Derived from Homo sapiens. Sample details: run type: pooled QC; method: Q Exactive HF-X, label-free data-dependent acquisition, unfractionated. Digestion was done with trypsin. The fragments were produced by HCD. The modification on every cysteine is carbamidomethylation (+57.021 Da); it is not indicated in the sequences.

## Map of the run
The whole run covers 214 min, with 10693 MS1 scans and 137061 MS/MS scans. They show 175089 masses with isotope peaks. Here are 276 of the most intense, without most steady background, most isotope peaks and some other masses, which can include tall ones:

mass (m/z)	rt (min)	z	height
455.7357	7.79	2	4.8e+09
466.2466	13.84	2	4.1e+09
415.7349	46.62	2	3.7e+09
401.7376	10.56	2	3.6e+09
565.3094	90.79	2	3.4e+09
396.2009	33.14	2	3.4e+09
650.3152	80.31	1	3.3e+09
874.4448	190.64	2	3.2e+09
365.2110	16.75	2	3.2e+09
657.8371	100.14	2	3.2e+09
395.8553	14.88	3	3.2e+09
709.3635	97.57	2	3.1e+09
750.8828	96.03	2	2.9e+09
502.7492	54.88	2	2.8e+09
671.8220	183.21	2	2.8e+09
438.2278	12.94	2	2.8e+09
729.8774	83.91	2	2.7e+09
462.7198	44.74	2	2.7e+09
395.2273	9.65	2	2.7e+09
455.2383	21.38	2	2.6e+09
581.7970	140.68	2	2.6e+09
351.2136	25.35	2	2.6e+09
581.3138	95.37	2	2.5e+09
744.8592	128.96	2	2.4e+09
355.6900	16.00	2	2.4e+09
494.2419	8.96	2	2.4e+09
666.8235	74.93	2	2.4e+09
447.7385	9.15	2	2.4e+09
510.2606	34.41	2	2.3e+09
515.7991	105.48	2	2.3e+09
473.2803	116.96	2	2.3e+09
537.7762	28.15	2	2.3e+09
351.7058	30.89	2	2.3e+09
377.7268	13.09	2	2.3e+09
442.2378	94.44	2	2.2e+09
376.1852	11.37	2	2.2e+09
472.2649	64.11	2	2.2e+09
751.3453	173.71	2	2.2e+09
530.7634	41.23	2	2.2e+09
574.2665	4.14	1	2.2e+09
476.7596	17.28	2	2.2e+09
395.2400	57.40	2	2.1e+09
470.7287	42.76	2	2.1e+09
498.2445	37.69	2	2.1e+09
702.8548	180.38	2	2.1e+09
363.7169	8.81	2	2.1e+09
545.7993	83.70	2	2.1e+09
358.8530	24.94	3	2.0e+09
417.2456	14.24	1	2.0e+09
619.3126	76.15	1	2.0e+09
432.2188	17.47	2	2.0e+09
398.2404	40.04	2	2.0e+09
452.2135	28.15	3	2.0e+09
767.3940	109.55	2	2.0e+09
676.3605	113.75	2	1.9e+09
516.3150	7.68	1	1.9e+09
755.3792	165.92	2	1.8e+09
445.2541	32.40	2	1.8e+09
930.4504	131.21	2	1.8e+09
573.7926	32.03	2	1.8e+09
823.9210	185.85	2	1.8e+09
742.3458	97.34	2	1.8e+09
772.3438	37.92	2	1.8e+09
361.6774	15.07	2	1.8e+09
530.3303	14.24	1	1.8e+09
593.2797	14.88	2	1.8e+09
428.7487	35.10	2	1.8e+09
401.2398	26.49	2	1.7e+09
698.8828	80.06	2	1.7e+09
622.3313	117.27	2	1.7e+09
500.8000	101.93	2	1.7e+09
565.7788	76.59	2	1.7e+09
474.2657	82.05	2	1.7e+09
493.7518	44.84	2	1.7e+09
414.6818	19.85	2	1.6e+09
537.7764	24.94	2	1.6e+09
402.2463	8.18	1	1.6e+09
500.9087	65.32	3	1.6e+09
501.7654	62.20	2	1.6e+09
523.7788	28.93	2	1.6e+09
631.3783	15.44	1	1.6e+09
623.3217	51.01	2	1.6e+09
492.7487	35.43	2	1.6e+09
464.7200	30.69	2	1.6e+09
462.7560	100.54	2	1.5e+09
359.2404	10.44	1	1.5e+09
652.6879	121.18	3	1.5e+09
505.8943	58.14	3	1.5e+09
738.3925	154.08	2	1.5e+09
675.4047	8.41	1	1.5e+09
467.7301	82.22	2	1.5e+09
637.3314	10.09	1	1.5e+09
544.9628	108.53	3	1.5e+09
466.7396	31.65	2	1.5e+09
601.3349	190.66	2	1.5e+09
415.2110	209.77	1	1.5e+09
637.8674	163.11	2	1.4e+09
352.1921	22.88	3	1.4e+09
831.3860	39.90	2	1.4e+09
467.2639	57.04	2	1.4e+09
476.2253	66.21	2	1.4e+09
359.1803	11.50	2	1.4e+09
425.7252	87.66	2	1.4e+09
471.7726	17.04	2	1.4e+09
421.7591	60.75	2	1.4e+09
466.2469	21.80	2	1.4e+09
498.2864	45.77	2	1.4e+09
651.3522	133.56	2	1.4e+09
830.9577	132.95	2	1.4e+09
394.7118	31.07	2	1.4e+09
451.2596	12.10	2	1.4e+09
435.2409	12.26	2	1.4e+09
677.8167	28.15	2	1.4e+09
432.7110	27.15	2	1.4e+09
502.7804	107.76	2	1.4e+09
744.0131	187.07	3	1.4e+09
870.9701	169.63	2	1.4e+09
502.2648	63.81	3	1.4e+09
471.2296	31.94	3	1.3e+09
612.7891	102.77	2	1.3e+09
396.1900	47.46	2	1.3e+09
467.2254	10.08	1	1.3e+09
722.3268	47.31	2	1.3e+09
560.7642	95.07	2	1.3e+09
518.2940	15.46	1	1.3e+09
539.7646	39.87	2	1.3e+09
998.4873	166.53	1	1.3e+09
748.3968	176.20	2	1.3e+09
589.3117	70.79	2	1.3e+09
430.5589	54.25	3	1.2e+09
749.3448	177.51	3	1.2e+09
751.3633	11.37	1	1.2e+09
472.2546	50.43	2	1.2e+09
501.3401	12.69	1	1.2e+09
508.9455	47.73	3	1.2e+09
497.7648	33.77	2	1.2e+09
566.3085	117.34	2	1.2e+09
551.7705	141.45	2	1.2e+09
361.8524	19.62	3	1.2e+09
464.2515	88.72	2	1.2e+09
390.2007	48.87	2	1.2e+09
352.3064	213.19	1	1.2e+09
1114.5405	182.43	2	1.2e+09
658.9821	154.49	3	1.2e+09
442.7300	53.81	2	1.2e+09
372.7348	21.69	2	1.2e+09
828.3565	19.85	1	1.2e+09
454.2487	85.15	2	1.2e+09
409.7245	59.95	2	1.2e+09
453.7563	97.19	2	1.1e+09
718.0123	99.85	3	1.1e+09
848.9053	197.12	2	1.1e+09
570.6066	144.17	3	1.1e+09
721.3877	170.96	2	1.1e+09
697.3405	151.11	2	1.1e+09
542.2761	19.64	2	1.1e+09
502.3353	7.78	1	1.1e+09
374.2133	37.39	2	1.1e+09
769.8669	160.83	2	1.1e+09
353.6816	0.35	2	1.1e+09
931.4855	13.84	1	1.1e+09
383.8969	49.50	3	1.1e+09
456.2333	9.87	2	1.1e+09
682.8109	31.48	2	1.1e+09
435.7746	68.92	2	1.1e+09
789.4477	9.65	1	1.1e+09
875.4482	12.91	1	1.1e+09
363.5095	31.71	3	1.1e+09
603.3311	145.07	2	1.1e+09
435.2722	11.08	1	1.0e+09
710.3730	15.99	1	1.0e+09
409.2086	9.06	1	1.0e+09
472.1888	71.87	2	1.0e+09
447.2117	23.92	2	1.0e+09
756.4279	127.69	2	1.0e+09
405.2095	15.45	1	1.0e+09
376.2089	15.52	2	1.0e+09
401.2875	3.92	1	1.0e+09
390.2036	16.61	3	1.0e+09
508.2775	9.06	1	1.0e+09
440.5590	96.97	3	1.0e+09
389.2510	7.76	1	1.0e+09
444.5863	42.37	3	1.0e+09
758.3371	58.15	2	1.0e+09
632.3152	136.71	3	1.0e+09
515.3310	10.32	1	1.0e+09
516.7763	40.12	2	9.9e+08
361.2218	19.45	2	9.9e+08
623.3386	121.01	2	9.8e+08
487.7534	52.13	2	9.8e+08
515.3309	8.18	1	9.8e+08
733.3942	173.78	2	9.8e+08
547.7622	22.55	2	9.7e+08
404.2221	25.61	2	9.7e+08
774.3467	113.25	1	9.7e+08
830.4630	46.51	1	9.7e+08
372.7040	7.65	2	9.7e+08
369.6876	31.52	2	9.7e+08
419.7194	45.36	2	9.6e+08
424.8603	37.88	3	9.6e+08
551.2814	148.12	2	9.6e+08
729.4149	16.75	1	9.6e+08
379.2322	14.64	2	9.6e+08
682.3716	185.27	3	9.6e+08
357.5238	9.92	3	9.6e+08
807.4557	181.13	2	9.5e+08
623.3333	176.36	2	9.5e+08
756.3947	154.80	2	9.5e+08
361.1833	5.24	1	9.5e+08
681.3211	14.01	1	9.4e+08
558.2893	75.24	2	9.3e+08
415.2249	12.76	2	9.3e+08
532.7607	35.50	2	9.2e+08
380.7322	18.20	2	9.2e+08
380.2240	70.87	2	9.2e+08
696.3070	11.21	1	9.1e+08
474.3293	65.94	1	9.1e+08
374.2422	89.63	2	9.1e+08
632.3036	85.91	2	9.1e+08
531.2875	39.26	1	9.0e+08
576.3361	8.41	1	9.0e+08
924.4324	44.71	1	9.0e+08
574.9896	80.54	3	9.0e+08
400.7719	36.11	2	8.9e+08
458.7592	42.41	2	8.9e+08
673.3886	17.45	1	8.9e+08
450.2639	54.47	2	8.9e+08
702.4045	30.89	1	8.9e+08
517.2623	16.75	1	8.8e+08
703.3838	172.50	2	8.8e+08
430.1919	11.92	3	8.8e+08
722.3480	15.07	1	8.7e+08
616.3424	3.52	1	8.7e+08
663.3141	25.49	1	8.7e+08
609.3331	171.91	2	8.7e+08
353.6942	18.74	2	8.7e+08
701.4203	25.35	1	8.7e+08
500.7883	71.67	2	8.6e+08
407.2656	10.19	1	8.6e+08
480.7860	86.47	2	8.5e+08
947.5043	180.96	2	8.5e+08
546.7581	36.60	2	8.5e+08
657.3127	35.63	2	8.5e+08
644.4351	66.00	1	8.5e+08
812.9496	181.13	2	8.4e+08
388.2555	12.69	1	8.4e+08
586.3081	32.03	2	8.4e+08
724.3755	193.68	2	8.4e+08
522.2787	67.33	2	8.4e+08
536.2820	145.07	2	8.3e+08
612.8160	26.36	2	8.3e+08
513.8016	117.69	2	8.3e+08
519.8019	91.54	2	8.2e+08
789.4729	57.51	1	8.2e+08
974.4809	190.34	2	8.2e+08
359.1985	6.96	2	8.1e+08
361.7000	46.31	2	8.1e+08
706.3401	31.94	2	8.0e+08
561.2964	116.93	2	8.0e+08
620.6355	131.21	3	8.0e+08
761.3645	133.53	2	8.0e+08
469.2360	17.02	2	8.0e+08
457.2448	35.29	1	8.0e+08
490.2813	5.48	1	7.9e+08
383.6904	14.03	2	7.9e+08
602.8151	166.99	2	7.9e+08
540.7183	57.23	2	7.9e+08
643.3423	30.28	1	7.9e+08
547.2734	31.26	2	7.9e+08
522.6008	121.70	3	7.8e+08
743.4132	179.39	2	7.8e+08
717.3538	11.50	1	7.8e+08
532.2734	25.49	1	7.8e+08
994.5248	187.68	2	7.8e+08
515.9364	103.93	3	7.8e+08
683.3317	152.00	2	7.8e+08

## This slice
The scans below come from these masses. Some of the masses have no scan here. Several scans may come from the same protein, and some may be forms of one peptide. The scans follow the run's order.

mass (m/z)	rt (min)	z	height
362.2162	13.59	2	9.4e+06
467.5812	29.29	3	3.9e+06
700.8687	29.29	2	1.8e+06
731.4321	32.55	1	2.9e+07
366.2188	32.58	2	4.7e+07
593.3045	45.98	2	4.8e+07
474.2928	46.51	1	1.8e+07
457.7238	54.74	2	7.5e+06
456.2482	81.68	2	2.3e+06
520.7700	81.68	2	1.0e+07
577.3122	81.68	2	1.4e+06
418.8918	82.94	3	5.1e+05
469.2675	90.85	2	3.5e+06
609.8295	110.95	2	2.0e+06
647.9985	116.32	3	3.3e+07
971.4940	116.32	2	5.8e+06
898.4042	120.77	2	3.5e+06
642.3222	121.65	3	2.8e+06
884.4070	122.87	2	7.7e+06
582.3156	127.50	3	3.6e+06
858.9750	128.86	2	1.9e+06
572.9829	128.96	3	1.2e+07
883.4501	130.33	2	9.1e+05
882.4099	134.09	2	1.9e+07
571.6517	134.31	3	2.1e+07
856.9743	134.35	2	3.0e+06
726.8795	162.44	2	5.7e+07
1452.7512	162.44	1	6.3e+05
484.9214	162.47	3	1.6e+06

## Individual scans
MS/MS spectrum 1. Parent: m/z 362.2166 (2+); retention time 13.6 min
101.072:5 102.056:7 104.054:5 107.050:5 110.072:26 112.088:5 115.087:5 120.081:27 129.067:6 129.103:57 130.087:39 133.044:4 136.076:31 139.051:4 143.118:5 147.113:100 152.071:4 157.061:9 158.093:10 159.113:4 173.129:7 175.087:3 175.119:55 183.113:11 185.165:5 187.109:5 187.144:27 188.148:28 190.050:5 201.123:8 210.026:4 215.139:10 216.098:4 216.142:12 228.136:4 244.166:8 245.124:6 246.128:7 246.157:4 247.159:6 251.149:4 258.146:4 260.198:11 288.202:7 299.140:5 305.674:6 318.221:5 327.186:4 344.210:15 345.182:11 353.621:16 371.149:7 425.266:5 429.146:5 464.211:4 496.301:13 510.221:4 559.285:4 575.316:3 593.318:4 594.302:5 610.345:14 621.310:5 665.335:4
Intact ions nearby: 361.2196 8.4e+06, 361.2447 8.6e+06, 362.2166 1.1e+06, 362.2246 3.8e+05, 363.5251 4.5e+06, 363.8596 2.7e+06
Match: GAVHALR, very likely
Fragment annotation: 175.119 is y1; 110.072 is Imm-H; 496.301 is y4; 158.093 is y1-NH3; 288.202 is y2; 129.067 is b2; 101.072 is a2; 112.088 is Imm-R-NH3; 228.136 is b3

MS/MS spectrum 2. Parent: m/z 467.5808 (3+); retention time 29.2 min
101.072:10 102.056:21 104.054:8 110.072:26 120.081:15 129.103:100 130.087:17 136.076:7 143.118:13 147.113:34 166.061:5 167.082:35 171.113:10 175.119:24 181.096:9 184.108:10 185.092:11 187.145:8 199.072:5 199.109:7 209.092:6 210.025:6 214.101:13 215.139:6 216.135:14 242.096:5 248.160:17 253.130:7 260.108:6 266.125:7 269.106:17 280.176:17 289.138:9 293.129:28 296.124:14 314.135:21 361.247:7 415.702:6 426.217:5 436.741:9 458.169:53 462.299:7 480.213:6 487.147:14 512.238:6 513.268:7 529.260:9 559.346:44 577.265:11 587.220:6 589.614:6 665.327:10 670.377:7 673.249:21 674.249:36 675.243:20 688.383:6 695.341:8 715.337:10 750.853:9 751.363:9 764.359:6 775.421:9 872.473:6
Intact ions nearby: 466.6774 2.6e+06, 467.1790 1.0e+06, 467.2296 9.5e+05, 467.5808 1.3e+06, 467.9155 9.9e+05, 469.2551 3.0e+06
Match: SKPSEPSEPTITK, near certain
Fragment annotation: 129.103 is y1-H2O; 559.346 is y5; 147.113 is y1; 314.135 is PSE internal; 102.056 is Imm-E; 130.087 is y1-NH3; 280.176 is y5++; 248.160 is y2; 216.135 is b2; 296.124 is PSE-H2O internal; 529.260 is b5; 775.421 is y7; 436.741 is y8++; 695.341 is b7-H2O; 199.109 is b2-NH3; 462.299 is y4; 361.247 is y3; 670.377 is y6-H2O; 688.383 is y6; 872.473 is y8; 512.238 is b5-NH3

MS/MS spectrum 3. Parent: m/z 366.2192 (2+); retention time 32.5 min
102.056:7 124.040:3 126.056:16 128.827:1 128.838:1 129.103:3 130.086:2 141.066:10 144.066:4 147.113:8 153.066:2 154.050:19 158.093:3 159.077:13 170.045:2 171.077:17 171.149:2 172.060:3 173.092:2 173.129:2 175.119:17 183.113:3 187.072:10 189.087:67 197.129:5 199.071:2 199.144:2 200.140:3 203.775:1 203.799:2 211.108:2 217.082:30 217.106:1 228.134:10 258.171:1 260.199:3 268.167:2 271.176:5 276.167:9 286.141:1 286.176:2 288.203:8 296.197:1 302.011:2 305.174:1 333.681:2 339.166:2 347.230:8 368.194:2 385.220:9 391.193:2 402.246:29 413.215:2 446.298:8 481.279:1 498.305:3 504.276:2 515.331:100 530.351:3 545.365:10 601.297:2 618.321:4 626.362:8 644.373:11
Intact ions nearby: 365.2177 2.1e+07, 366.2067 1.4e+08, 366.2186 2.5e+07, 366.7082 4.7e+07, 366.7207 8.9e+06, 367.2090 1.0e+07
Match: GEVVSIK, very likely
Fragment annotation: 159.077 is a2; 545.365 is y5; 187.072 is b2; 347.230 is y3; 446.298 is y4; 147.113 is y1; 102.056 is Imm-E; 129.103 is y1-H2O; 260.199 is y2; 130.086 is y1-NH3; 286.141 is b3

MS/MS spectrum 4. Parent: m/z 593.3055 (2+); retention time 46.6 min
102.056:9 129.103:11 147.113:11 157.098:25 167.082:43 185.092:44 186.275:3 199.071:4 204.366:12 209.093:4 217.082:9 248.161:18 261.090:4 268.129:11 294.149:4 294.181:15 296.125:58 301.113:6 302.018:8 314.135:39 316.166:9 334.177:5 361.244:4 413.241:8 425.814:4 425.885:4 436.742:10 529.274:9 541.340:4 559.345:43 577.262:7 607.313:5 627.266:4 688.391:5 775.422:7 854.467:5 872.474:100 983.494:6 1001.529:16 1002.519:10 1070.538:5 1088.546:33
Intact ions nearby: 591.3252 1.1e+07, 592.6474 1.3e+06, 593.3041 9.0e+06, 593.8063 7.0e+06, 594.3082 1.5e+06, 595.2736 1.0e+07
Against scan 2, the neutral mass is about 215.12 Da lighter. Recurring here: scan 2's y1, y2, y3, y5, y6, y7, y8 and y8++. Moved by the same mass: scan 2's b5 to 314.135 (b3 here).
Match: PSEPSEPTITK, near certain
Fragment annotation: 872.474 is y8; 296.125 is b3-H2O; 185.092 is b2; 559.345 is y5; 167.082 is b2-H2O; 314.135 is b3; 1088.546 is y10; 157.098 is a2; 248.161 is y2; 1001.529 is y9; 147.113 is y1; 129.103 is y1-H2O; 436.742 is y8++; 217.082 is SE internal; 102.056 is Imm-E; 413.241 is PTIT internal; 775.422 is y7; 983.494 is y9-H2O; 1070.538 is y10-H2O; 854.467 is y8-H2O; 688.391 is y6; 361.244 is y3; 541.340 is y5-H2O; 199.071 is SE-H2O internal; 627.266 is b6

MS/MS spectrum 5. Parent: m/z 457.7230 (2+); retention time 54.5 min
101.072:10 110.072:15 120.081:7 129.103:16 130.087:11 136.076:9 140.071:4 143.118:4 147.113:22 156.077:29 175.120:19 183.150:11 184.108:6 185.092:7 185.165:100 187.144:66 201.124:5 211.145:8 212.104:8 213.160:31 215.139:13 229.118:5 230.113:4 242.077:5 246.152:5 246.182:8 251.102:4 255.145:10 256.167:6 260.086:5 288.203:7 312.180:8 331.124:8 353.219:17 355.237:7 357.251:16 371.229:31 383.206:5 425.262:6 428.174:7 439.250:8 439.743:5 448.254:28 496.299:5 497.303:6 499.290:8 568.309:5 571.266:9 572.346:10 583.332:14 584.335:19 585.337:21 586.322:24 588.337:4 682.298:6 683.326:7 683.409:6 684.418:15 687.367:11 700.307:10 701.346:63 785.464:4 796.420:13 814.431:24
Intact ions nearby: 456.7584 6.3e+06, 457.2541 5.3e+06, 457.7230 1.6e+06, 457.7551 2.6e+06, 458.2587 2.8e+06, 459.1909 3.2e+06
Match: TLEGMGAVH, likely
Fragment annotation: 187.144 is a2; 156.077 is y1; 110.072 is Imm-H; 215.139 is b2; 700.307 is y7; 255.145 is y2; 571.266 is y6; 682.298 is y7-H2O; 383.206 is y4

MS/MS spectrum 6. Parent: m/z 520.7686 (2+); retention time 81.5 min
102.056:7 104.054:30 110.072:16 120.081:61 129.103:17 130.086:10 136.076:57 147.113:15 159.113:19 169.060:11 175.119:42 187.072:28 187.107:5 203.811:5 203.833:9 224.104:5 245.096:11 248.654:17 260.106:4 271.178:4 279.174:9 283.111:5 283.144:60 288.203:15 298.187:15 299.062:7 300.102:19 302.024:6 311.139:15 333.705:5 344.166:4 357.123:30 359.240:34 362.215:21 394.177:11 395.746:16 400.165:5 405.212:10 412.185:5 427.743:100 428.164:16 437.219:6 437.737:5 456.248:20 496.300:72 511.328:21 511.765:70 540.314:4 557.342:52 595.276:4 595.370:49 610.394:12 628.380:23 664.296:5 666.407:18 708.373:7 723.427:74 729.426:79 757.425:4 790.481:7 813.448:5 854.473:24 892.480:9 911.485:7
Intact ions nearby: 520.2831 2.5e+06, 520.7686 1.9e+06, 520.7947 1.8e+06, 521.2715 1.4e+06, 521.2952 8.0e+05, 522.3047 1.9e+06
Against scan 1, the neutral mass is about 317.10 Da heavier. Recurring here: scan 1's y1, y2 and y4.
Match: EGMGAVHALR, near certain
Fragment annotation: 427.743 is y8++; 723.427 is y7; 496.300 is y4; 511.765 is prec-H2O++; 595.370 is y5; 175.119 is y1; 359.240 is y3; 104.054 is Imm-M; 357.123 is b4-H2O; 187.072 is b2; 854.473 is y8; 362.215 is y7++; 456.248 is y9++; 300.102 is b3-H2O; 666.407 is y6; 110.072 is Imm-H; 428.164 is b5-H2O; 288.203 is y2; 298.187 is y5++; 169.060 is b2-H2O; 102.056 is a1; 911.485 is y9; 333.705 is y6++; 664.296 is b7-H2O; 260.106 is MGA internal; 271.178 is y2-NH3

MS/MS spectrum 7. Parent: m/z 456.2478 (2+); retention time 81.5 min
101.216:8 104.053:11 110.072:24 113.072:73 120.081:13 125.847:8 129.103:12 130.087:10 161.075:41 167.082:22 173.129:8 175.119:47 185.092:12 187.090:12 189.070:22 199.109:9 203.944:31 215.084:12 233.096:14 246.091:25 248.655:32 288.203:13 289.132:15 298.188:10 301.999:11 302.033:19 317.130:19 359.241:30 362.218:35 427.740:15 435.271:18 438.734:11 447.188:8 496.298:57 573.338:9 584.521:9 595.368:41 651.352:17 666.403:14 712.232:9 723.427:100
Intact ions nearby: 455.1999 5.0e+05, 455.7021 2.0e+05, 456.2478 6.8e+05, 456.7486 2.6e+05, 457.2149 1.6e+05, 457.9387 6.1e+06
Against scan 6, the neutral mass is about 129.04 Da lighter. The two peak together, so the shorter may have broken off the longer in the ion source. Recurring here: that scan's y3, y4, y5, y5++, y6, y7, y7++ and y8++.
Match: GMGAVHALR, near certain
Fragment annotation: 723.427 is y7; 496.298 is y4; 175.119 is y1; 161.075 is a2; 595.368 is y5; 362.218 is y7++; 248.655 is y4++; 359.241 is y3; 246.091 is b3; 110.072 is Imm-H; 189.070 is b2; 317.130 is b4; 289.132 is a4; 427.740 is y8++; 666.403 is y6; 288.203 is y2; 104.053 is Imm-M; 298.188 is y5++

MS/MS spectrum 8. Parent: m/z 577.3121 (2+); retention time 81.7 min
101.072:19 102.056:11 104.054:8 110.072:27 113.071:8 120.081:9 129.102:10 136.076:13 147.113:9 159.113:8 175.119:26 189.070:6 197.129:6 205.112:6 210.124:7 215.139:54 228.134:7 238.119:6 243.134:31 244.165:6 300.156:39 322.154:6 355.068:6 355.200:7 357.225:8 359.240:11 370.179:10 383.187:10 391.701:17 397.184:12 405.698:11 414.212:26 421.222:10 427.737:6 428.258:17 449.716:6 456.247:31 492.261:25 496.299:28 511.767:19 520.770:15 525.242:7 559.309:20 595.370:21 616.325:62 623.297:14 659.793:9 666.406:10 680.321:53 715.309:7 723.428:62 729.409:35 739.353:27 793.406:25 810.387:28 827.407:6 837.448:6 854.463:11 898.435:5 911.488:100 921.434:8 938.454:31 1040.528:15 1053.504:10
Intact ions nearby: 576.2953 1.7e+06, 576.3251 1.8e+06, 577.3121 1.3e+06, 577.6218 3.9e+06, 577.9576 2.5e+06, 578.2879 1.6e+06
Against scan 6, the neutral mass is about 113.09 Da heavier. The two peak together, so the shorter may have broken off the longer in the ion source. The peaks in common include scan 6's y4, y5, y6, y7, y8, y8++, y9 and y9++. Shifted by that mass: that scan's b2 to 300.156 (b3 here).
Match: LEGMGAVHALR, near certain
Fragment annotation: 911.488 is y9; 723.428 is y7; 215.139 is a2; 300.156 is b3; 456.247 is y9++; 243.134 is b2; 496.299 is y4; 110.072 is Imm-H; 175.119 is y1; 595.370 is y5; 511.767 is y10-H2O++; 520.770 is y10++; 1040.528 is y10; 102.056 is Imm-E; 854.463 is y8; 359.240 is y3; 666.406 is y6; 104.054 is Imm-M; 228.134 is GAV internal; 427.737 is y8++; 837.448 is y8-NH3; 189.070 is GM internal

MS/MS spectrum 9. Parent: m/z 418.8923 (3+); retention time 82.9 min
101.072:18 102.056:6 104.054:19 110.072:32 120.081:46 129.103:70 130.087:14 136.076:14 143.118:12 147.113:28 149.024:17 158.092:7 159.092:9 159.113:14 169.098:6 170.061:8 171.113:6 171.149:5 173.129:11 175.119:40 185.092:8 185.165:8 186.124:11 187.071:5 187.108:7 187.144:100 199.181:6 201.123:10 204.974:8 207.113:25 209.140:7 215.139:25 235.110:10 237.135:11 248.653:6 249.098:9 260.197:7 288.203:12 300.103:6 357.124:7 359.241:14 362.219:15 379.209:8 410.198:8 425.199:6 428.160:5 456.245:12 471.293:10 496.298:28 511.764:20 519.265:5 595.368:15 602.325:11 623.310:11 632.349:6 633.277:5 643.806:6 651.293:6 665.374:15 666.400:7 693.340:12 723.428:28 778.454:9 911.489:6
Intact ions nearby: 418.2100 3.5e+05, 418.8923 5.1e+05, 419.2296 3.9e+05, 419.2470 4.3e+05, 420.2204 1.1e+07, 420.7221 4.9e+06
Compared with scan 8, this peptide measures about 101.05 Da heavier. Recurring here: that scan's y1, y3, y4, y5, y6, y7, y9 and y9++.
Match: TLEGMGAVHALR, near certain
Fragment annotation: 187.144 is a2; 175.119 is y1; 110.072 is Imm-H; 496.298 is y4; 723.428 is y7; 215.139 is b2; 511.764 is y10-H2O++; 104.054 is Imm-M; 595.368 is y5; 362.219 is y7++; 359.241 is y3; 143.118 is AV-CO internal; 288.203 is y2; 456.245 is y9++; 237.135 is VH internal; 379.209 is AVHA internal; 666.400 is y6; 158.092 is y1-NH3; 209.140 is VH-CO internal; 248.653 is y4++; 102.056 is Imm-E; 911.489 is y9; 171.113 is AV internal; 187.071 is EG internal

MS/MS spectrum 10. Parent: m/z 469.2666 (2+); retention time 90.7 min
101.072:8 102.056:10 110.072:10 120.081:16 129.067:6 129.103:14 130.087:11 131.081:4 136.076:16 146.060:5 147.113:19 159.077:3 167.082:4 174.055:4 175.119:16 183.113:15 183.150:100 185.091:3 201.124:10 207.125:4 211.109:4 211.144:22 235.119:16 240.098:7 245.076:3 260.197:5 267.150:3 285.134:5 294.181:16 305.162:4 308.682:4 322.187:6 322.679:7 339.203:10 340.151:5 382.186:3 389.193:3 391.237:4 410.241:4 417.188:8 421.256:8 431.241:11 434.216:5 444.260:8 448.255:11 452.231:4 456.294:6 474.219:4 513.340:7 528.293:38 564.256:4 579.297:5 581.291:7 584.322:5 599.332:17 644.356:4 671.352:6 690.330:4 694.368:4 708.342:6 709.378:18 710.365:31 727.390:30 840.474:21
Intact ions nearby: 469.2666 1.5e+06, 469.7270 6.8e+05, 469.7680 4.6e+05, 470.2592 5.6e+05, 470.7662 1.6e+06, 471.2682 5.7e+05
Match: PIQAPHFK, near certain
Fragment annotation: 183.150 is a2; 528.293 is y4; 710.365 is y6-NH3; 727.390 is y6; 211.144 is b2; 840.474 is y7; 147.113 is y1; 599.332 is y5; 294.181 is y2; 120.081 is Imm-F; 235.119 is PH internal; 129.103 is y1-H2O; 431.241 is y3; 130.087 is y1-NH3; 110.072 is Imm-H; 339.203 is b3; 101.072 is Imm-Q; 322.679 is b6++; 285.134 is HF internal; 434.216 is QAPH internal; 410.241 is b4; 207.125 is PH-CO internal; 644.356 is b6; 382.186 is PHF internal

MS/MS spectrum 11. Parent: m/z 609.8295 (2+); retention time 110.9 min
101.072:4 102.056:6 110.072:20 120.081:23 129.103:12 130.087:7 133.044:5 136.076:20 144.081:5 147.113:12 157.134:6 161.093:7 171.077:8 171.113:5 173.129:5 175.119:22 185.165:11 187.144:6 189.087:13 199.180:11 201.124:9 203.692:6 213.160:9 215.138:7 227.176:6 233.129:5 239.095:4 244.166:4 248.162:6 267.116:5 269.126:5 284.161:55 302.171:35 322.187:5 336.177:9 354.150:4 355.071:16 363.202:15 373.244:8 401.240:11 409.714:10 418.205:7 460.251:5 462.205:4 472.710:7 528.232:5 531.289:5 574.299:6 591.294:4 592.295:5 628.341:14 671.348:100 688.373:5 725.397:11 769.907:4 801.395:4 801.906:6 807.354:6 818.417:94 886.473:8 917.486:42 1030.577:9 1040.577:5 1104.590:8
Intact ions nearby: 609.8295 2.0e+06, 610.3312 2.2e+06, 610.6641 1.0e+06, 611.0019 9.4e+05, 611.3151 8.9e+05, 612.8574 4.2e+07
Match: TSLVFPNGVER, near certain
Fragment annotation: 671.348 is y6; 818.417 is y7; 284.161 is b3-H2O; 917.486 is y8; 302.171 is b3; 120.081 is Imm-F; 175.119 is y1; 189.087 is b2; 185.165 is LV-CO internal; 401.240 is b4; 409.714 is y7++; 1030.577 is y9; 213.160 is LV internal; 201.124 is SL internal; 336.177 is y6++; 171.077 is b2-H2O; 373.244 is a4; 161.093 is a2; 102.056 is Imm-E; 574.299 is y5; 173.129 is SL-CO internal; 269.126 is PNG internal; 460.251 is y4; 801.395 is y7-NH3

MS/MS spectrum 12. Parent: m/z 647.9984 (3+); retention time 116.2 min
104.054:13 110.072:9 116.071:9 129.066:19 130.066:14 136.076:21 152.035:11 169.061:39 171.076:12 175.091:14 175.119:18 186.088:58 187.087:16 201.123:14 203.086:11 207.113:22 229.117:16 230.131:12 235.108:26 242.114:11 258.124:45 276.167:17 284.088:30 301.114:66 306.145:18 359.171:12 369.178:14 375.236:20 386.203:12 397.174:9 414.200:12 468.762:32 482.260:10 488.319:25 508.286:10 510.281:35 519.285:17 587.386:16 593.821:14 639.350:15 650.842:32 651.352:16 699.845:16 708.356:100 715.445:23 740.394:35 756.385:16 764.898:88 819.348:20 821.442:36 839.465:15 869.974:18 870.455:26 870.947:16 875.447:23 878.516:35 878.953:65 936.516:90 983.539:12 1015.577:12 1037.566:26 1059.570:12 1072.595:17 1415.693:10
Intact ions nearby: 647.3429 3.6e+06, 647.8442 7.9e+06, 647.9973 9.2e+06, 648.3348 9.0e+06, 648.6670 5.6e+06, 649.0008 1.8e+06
Match: GQDLIDNNGHYQVIVTR, near certain
Fragment annotation: 708.356 is y12++; 764.898 is y13++; 301.114 is b3; 878.953 is y15++; 186.088 is b2; 169.061 is b2-NH3; 821.442 is y14++; 878.516 is y7; 650.842 is y11++; 284.088 is b3-NH3; 488.319 is y4; 715.445 is y6; 136.076 is Imm-Y; 375.236 is y3; 175.119 is y1; 1072.595 is y9; 276.167 is y2; 587.386 is y5; 699.845 is y12-NH3++; 229.117 is DL internal; 756.385 is y13-NH3++; 201.123 is VT internal; 593.821 is y10++; 386.203 is a4; 1015.577 is y8; 414.200 is b4; 508.286 is y8++; 1415.693 is y12; 397.174 is b4-NH3; 110.072 is Imm-H
Likely co-fragmented peptide: AWTPVTYTVTR/2 at m/z 647.84, with 258.124 is b2; 359.171 is b3; 639.350 is y5; 740.394 is y6; 839.465 is y7; 936.516 is y8; 1037.566 is y9

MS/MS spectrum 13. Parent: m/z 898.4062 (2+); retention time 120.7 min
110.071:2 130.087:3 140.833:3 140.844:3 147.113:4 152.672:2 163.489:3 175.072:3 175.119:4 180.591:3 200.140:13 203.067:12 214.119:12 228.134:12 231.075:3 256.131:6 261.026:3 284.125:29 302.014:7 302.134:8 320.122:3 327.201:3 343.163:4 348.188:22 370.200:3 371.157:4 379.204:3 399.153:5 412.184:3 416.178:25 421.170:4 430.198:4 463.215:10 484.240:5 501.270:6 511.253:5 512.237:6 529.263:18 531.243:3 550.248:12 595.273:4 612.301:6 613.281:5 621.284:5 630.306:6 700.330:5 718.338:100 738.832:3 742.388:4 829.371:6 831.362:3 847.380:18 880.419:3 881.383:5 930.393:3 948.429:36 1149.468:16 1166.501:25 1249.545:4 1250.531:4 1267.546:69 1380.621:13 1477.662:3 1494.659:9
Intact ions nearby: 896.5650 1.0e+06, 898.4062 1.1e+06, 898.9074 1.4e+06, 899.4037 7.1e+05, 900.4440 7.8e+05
Match: DSVNLTW(+31.99)TEPASDGGSK, very likely
Fragment annotation: 718.338 is y8; 1267.546 is y12; 948.429 is y10; 284.125 is b3-H2O; 1166.501 is y11; 416.178 is b4; 348.188 is y4; 529.263 is b5; 847.380 is y9; 1149.468 is y11-NH3; 200.140 is NL-CO internal; 1380.621 is y13; 550.248 is y6; 203.067 is b2; 214.119 is VN internal; 228.134 is NL internal; 463.215 is y5; 1494.659 is y14; 302.134 is b3; 256.131 is PAS internal; 501.270 is a5; 630.306 is b6; 512.237 is b5-NH3; 612.301 is b6-H2O; 829.371 is y9-H2O; 621.284 is y7; 511.253 is b5-H2O; 399.153 is b4-NH3; 613.281 is b6-NH3; 700.330 is y8-H2O; 1249.545 is y12-H2O; 371.157 is PASD internal; 1250.531 is y12-NH3; 147.113 is y1; 421.170 is TW(+31.99)T internal; 130.087 is y1-NH3; 175.072 is a2; 327.201 is VNL internal; 831.362 is b7-NH3; 738.832 is y14-H2O++; 320.122 is TW(+31.99) internal

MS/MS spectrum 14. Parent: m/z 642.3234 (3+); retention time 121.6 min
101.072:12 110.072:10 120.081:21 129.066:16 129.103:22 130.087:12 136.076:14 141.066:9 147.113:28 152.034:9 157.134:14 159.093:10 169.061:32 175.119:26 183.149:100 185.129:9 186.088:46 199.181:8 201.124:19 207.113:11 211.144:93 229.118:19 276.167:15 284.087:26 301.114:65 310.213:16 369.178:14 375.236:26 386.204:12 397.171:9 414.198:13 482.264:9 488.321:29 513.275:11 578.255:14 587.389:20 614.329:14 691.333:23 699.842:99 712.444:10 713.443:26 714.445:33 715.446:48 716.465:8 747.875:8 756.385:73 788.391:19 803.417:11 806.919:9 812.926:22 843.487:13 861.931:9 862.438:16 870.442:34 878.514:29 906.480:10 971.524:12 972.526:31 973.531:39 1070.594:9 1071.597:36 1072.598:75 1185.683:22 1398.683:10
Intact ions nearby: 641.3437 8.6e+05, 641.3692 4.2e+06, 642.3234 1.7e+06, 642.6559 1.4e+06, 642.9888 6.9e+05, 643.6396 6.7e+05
Match: GQDLIDNN(-17.03)GHYQVIVTR, long shot; alternatively GQDLIDN(-17.03)NGHYQVIVTR, long shot
Localization is not certain.
Fragment annotation, assuming the first: 699.842 is y12++; 1072.598 is y9; 756.385 is y13++; 301.114 is b3; 715.446 is y6; 186.088 is b2; 870.442 is y15++; 169.061 is b2-NH3; 488.321 is y4; 878.514 is y7; 175.119 is y1; 375.236 is y3; 284.087 is b3-NH3; 691.333 is y12-NH3++; 812.926 is y14++; 587.389 is y5; 201.124 is VT internal; 229.118 is DL internal; 862.438 is y15-NH3++ 13C; 276.167 is y2; 136.076 is Imm-Y; 414.198 is b4; 101.072 is Imm-Q; 386.204 is a4; 1398.683 is y12; 110.072 is Imm-H; 861.931 is y15-NH3++; 397.171 is b4-NH3; 747.875 is y13-NH3++

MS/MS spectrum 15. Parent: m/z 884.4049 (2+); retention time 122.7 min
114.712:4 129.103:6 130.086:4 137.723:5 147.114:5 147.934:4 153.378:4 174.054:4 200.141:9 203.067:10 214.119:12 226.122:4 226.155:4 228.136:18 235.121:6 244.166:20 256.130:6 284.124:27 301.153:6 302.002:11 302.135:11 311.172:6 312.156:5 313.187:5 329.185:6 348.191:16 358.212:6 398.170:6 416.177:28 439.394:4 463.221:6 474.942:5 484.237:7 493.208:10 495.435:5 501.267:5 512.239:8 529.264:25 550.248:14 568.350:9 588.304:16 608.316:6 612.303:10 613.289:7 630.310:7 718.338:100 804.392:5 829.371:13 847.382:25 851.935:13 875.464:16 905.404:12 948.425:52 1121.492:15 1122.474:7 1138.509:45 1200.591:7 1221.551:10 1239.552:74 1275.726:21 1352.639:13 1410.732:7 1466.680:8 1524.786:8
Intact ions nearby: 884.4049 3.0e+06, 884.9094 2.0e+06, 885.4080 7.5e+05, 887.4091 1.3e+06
Compared with scan 13, this peptide measures about 28.00 Da lighter. Shared peaks include that scan's b6, y1, y4, y5, y6, y8, y9 and y10. Shifted by that mass: that scan's y11 to 1138.509, y12 to 1239.552, y13 to 1352.639, y14 to 1466.680.
Match: DSVNLTW(+3.99)TEPASDGGSK, very likely
Fragment annotation: 718.338 is y8; 1239.552 is y12; 948.425 is y10; 1138.509 is y11; 416.177 is b4; 284.124 is b3-H2O; 847.382 is y9; 529.264 is b5; 228.136 is NL internal; 348.191 is y4; 1121.492 is y11-NH3; 550.248 is y6; 1352.639 is y13; 829.371 is y9-H2O; 214.119 is VN internal; 302.135 is b3; 1221.551 is y12-H2O; 203.067 is b2; 612.303 is b6-H2O; 200.141 is NL-CO internal; 512.239 is b5-NH3; 1466.680 is y14; 613.289 is b6-NH3; 630.310 is b6; 398.170 is b4-H2O; 329.185 is NLT internal; 463.221 is y5; 256.130 is PAS internal; 311.172 is NLT-H2O internal; 129.103 is y1-H2O; 301.153 is SVN internal; 147.114 is y1; 501.267 is a5; 130.086 is y1-NH3

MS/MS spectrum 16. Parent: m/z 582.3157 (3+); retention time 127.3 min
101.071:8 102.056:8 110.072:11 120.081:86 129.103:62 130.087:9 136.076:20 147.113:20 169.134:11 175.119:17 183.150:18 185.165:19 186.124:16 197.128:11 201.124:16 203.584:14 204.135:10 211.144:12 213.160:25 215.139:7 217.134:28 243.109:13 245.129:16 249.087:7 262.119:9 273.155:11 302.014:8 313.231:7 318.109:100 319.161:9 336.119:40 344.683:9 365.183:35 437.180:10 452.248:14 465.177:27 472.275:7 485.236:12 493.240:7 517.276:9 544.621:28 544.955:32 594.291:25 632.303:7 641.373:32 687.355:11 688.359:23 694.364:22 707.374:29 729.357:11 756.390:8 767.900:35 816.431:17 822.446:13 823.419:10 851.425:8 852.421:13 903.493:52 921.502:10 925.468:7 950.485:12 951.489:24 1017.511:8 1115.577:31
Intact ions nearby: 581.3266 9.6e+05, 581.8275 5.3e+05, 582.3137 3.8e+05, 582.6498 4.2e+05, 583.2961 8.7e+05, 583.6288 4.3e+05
Match: IPFSGKPDPVITW(+31.99)QK, very likely
Fragment annotation: 120.081 is Imm-F; 129.103 is y1-H2O; 903.493 is y7; 767.900 is y13++; 544.955 is y14+++ 13C; 1115.577 is y9; 707.374 is y5; 544.621 is y14+++; 594.291 is y4; 694.364 is y12++; 147.113 is y1; 183.150 is a2; 816.431 is y14++; 452.248 is y7++; 211.144 is b2; 273.155 is SGK internal; 517.276 is PFSGK internal; 130.087 is y1-NH3; 101.071 is Imm-Q; 493.240 is y3

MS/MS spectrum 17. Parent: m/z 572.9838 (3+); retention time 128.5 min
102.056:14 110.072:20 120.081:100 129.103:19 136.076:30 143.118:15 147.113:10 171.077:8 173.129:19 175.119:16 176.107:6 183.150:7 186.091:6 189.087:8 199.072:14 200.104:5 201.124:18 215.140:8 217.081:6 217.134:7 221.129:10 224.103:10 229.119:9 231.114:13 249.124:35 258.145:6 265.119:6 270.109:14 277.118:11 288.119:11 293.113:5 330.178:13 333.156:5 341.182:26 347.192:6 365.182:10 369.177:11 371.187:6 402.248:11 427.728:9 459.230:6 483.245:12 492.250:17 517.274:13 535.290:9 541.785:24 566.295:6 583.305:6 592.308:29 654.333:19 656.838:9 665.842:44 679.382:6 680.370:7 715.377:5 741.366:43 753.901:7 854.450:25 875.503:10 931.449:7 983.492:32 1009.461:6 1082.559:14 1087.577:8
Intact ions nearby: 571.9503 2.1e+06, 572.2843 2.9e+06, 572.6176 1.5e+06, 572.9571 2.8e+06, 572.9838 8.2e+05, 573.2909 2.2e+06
Against scan 16, the neutral mass is about 28.00 Da lighter. The peaks in common include that scan's y1. Moved by the same mass, divided by the ion's charge: scan 16's y4 to 566.295, y5 to 679.382, y7 to 875.503, y9 to 1087.577, y12++ to 680.370.
Match: IPFSGKPDPVITW(+3.99)QK, likely
Fragment annotation: 120.081 is Imm-F; 129.103 is y1-H2O; 147.113 is y1; 875.503 is y7; 535.290 is y9-H2O++; 1087.577 is y9; 183.150 is a2; 680.370 is y12++; 753.901 is y13++; 566.295 is y4; 679.382 is y5; 258.145 is y2-NH3

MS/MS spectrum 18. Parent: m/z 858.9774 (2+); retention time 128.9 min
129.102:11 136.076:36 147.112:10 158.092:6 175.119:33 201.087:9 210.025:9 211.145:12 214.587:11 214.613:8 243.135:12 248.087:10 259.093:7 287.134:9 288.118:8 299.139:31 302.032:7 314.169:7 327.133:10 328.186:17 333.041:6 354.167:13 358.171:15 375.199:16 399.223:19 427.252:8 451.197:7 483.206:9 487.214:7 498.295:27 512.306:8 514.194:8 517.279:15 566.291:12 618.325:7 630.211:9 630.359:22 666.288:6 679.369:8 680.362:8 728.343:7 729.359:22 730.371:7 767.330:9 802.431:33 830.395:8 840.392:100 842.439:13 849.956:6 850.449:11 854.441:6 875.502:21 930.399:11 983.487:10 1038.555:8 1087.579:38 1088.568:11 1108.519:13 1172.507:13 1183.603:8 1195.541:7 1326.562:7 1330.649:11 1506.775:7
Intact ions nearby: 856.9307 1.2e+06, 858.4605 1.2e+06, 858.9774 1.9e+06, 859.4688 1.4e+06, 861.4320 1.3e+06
Compared with scan 16, this peptide measures about 27.99 Da lighter. Shared peaks include scan 16's b2 and y1. Shifted by that mass, divided by the ion's charge: scan 16's y7 to 875.502, y9 to 1087.579, y12++ to 680.362, y14++ to 802.431.
Match: IPFSGKPDPVITW(+3.99)QK, very likely
Fragment annotation: 1087.579 is y9; 802.431 is y14++; 630.359 is b6; 875.502 is y7; 517.279 is PFSGK internal; 842.439 is b8; 566.291 is y4; 211.145 is b2; 129.102 is y1-H2O; 850.449 is prec-NH3++; 147.112 is y1; 1038.555 is b10; 679.369 is y5; 680.362 is y12++; 1506.775 is y13; 849.956 is prec-H2O++

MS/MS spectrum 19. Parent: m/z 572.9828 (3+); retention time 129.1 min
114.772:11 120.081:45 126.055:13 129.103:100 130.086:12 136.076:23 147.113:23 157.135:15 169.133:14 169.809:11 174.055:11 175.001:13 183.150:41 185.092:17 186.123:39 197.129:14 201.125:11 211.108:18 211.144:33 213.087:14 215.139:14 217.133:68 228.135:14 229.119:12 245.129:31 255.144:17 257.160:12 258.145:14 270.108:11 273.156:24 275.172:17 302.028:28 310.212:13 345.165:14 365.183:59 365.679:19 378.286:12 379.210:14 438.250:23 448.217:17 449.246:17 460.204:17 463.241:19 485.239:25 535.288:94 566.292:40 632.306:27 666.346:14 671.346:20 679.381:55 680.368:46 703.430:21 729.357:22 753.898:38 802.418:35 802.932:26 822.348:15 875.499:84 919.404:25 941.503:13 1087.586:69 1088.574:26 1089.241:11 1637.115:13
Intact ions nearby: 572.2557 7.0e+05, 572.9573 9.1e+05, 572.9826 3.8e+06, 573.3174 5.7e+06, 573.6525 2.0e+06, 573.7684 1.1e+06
Same neutral mass as scan 18, at another charge and at about the same time. Recurring here: that scan's b2, y1, y4, y5, y7, y9, y12++ and y14++.
Match: IPFSGKPDPVITW(+3.99)QK, very likely
Fragment annotation: 129.103 is y1-H2O; 535.288 is y9-H2O++; 875.499 is y7; 1087.586 is y9; 217.133 is PF-CO internal; 679.381 is y5; 680.368 is y12++; 120.081 is Imm-F; 183.150 is a2; 566.292 is y4; 186.123 is GK internal; 753.898 is y13++; 802.418 is y14++; 211.144 is b2; 245.129 is PF internal; 273.156 is SGK internal; 438.250 is y7++; 147.113 is y1; 448.217 is y3-NH3; 275.172 is y2; 185.092 is PD-CO internal; 255.144 is SGK-H2O internal; 258.145 is y2-NH3; 213.087 is PD internal; 215.139 is IT internal; 197.129 is PV internal; 169.133 is PV-CO internal; 310.212 is PVI internal; 130.086 is y1-NH3; 257.160 is y2-H2O

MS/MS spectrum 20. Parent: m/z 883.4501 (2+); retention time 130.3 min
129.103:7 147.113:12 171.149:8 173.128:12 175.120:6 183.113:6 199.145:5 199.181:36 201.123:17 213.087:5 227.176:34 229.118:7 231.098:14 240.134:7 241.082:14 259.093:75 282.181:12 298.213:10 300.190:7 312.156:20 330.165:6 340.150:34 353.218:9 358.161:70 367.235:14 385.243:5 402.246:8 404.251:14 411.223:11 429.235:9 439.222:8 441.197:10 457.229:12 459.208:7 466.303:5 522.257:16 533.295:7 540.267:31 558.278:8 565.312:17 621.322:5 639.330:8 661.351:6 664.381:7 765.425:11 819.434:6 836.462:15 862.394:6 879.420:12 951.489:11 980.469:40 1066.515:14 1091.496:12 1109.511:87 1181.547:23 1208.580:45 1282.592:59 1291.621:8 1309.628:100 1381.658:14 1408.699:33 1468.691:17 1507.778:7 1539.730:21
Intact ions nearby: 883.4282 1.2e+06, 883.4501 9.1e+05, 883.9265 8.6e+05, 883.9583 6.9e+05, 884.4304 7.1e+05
Match: IIASVTDDDATVYQVR, near certain
Fragment annotation: 1282.592 is y11; 199.181 is a2; 227.176 is b2; 1181.547 is y10; 1539.730 is y14; 1468.691 is y13; 565.312 is y4; 836.462 is y7; 1066.515 is y9; 367.235 is b4-H2O; 1381.658 is y12; 765.425 is y6; 951.489 is y8; 298.213 is b3; 402.246 is y3; 664.381 is y5; 819.434 is y7-NH3; 175.120 is y1; 385.243 is b4; 466.303 is b5-H2O

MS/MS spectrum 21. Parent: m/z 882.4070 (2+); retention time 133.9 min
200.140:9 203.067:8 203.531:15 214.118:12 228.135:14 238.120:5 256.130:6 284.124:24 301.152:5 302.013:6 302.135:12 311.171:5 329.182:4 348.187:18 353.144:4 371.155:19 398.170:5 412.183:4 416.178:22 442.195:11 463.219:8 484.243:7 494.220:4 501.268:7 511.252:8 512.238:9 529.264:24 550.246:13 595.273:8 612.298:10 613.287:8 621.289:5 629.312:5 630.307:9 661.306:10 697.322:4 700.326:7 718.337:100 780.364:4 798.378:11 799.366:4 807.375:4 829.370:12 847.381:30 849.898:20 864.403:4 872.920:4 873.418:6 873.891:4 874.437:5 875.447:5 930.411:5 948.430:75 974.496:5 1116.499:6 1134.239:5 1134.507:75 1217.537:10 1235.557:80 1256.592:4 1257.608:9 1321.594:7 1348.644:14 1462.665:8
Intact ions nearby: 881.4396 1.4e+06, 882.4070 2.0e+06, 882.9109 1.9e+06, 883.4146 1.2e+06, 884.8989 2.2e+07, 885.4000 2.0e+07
Compared with scan 15, this peptide measures about 4.00 Da lighter. Recurring here: that scan's b5, b6, y4, y5, y6, y8, y9 and y10. Moved by the same mass: that scan's y11 to 1134.507, y12 to 1235.557, y13 to 1348.644.
Match: DSVNLTWTEPASDGGSK, near certain
Fragment annotation: 718.337 is y8; 1235.557 is y12; 948.430 is y10; 1134.507 is y11; 847.381 is y9; 284.124 is b3-H2O; 529.264 is b5; 416.178 is b4; 371.155 is PASD internal; 348.187 is y4; 228.135 is NL internal; 1348.644 is y13; 550.246 is y6; 302.135 is b3; 214.118 is VN internal; 829.370 is y9-H2O; 798.378 is b7-H2O; 612.298 is b6-H2O; 1217.537 is y12-H2O; 630.307 is b6; 200.140 is NL-CO internal; 512.238 is b5-NH3; 203.067 is b2; 511.252 is b5-H2O; 613.287 is b6-NH3; 463.219 is y5; 700.326 is y8-H2O; 501.268 is a5; 1116.499 is y11-H2O; 256.130 is PAS internal; 398.170 is b4-H2O; 301.152 is SVN internal; 621.289 is y7; 311.171 is NLT-H2O internal; 238.120 is PAS-H2O internal; 930.411 is y10-H2O; 799.366 is b7-NH3; 329.182 is NLT internal; 873.891 is prec-NH3++

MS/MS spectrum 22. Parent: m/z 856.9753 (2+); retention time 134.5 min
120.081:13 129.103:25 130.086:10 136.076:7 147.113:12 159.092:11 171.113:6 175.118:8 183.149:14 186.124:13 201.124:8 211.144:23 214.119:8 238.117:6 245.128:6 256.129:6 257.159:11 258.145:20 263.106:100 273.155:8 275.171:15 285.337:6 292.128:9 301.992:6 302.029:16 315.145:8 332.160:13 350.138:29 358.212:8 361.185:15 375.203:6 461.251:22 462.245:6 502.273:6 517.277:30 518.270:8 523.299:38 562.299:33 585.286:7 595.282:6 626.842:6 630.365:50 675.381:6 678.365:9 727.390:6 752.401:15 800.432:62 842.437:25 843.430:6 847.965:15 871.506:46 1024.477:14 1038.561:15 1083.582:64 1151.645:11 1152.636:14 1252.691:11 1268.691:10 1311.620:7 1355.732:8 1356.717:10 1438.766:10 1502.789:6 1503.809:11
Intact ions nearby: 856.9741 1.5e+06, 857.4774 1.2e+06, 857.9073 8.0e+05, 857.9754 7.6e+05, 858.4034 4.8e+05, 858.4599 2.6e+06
Compared with scan 19, this peptide measures about 3.99 Da lighter. Recurring here: scan 19's b2, y1 and y2. Shifted by that mass, divided by the ion's charge: that scan's y4 to 562.299, y5 to 675.381, y7 to 871.506, y9 to 1083.582, y12++ to 678.365.
Match: IPFSGKPDPVITWQK, near certain
Fragment annotation: 1083.582 is y9; 800.432 is y14++; 630.365 is b6; 871.506 is y7; 562.299 is y4; 517.277 is PFSGK internal; 129.103 is y1-H2O; 842.437 is b8; 211.144 is b2; 461.251 is y3; 258.145 is y2-NH3; 275.171 is y2; 847.965 is prec-H2O++; 1038.561 is b10; 183.149 is a2; 332.160 is PFS internal; 186.124 is GK internal; 120.081 is Imm-F; 147.113 is y1; 159.092 is Imm-W; 257.159 is y2-H2O; 1252.691 is b12; 1151.645 is b11; 130.086 is y1-NH3; 1438.766 is b13; 1268.691 is y11; 292.128 is FSG internal; 678.365 is y12++; 315.145 is WQ internal; 1355.732 is y12; 358.212 is b3; 273.155 is SGK internal; 626.842 is b12++; 1502.789 is y13; 245.128 is PF internal; 675.381 is y5; 502.273 is b5

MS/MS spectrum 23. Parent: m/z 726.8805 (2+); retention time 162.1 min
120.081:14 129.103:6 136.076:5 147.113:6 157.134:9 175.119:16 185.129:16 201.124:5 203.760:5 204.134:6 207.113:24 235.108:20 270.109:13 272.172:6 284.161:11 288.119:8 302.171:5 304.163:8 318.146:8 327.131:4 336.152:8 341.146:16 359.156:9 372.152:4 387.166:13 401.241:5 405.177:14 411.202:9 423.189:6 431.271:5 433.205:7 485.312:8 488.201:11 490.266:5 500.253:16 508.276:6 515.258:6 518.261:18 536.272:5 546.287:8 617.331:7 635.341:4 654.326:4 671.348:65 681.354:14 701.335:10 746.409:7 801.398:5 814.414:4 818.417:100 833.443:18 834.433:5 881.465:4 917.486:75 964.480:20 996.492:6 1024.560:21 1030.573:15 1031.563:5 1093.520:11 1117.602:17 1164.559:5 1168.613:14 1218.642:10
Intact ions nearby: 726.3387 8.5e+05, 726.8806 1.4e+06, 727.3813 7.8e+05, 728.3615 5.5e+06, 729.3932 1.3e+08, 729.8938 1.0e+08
Relative to scan 11, this peptide measures about 234.10 Da heavier. Recurring here: scan 11's y1, y6, y7, y8 and y9. Shifted by that mass: that scan's b2 to 423.189 (b4 here), b3 to 536.272 (b5 here), b4 to 635.341 (b6 here).
Match: SFTSLVFPNGVER, near certain
Fragment annotation: 818.417 is y7; 917.486 is y8; 671.348 is y6; 207.113 is a2; 235.108 is b2; 518.261 is b5-H2O; 1117.602 is y10; 175.119 is y1; 1030.573 is y9; 405.177 is b4-H2O; 120.081 is Imm-F; 284.161 is TSL-H2O internal; 1218.642 is y11; 336.152 is b3; 318.146 is b3-H2O; 304.163 is y2; 617.331 is b6-H2O; 423.189 is b4; 508.276 is a5; 536.272 is b5; 201.124 is SL internal; 302.171 is TSL internal; 401.241 is TSLV internal; 801.398 is y7-NH3; 635.341 is b6; 654.326 is y6-NH3

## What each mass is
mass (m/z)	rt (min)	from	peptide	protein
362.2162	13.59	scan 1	GAVHALR	TTN
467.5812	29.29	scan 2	SKPSEPSEPTITK	TTN
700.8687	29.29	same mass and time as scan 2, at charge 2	SKPSEPSEPTITK	TTN
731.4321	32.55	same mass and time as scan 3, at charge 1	GEVVSIK	TTN
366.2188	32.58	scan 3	GEVVSIK	TTN
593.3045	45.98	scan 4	PSEPSEPTITK	TTN
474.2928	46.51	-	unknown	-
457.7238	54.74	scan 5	TLEGMGAVH (uncertain)	TTN, if the peptide is right
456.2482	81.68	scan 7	GMGAVHALR	TTN
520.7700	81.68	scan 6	EGMGAVHALR	TTN
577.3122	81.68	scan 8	LEGMGAVHALR	TTN
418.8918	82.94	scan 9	TLEGMGAVHALR	TTN
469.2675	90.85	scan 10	PIQAPHFK	TTN
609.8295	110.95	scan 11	TSLVFPNGVER	TTN
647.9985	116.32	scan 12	GQDLIDNNGHYQVIVTR	TTN
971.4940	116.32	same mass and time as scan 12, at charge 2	GQDLIDNNGHYQVIVTR	TTN
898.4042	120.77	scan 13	DSVNLTW(+31.99)TEPASDGGSK	TTN
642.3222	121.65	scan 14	GQDLIDNN(-17.03)GHYQVIVTR (only a guess)	TTN, if the peptide is right
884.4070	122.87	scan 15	DSVNLTW(+3.99)TEPASDGGSK	TTN
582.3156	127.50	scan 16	IPFSGKPDPVITW(+31.99)QK	TTN
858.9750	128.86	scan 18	IPFSGKPDPVITW(+3.99)QK	TTN
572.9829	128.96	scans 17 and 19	IPFSGKPDPVITW(+3.99)QK	TTN
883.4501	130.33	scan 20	IIASVTDDDATVYQVR	TTN
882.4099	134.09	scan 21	DSVNLTWTEPASDGGSK	TTN
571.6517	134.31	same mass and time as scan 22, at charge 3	IPFSGKPDPVITWQK	TTN
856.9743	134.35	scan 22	IPFSGKPDPVITWQK	TTN
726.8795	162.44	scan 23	SFTSLVFPNGVER	TTN
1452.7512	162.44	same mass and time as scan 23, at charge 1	SFTSLVFPNGVER	TTN
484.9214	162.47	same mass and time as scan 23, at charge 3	SFTSLVFPNGVER	TTN

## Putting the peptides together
- Scans 1, 2, 3, 4, 6, 7, 8, 9, 10, 11, 12, 13, 15, 16, 18, 19, 20, 21, 22 and 23: 15 peptides of Titin (TTN, Q8WZ42). These scans cover residues 31851-31858, 31915-31930, 31957-32020, 32063-32079 and 32130-32142 of its 34350 residues. Scans 5, 14 and 17 may belong here too.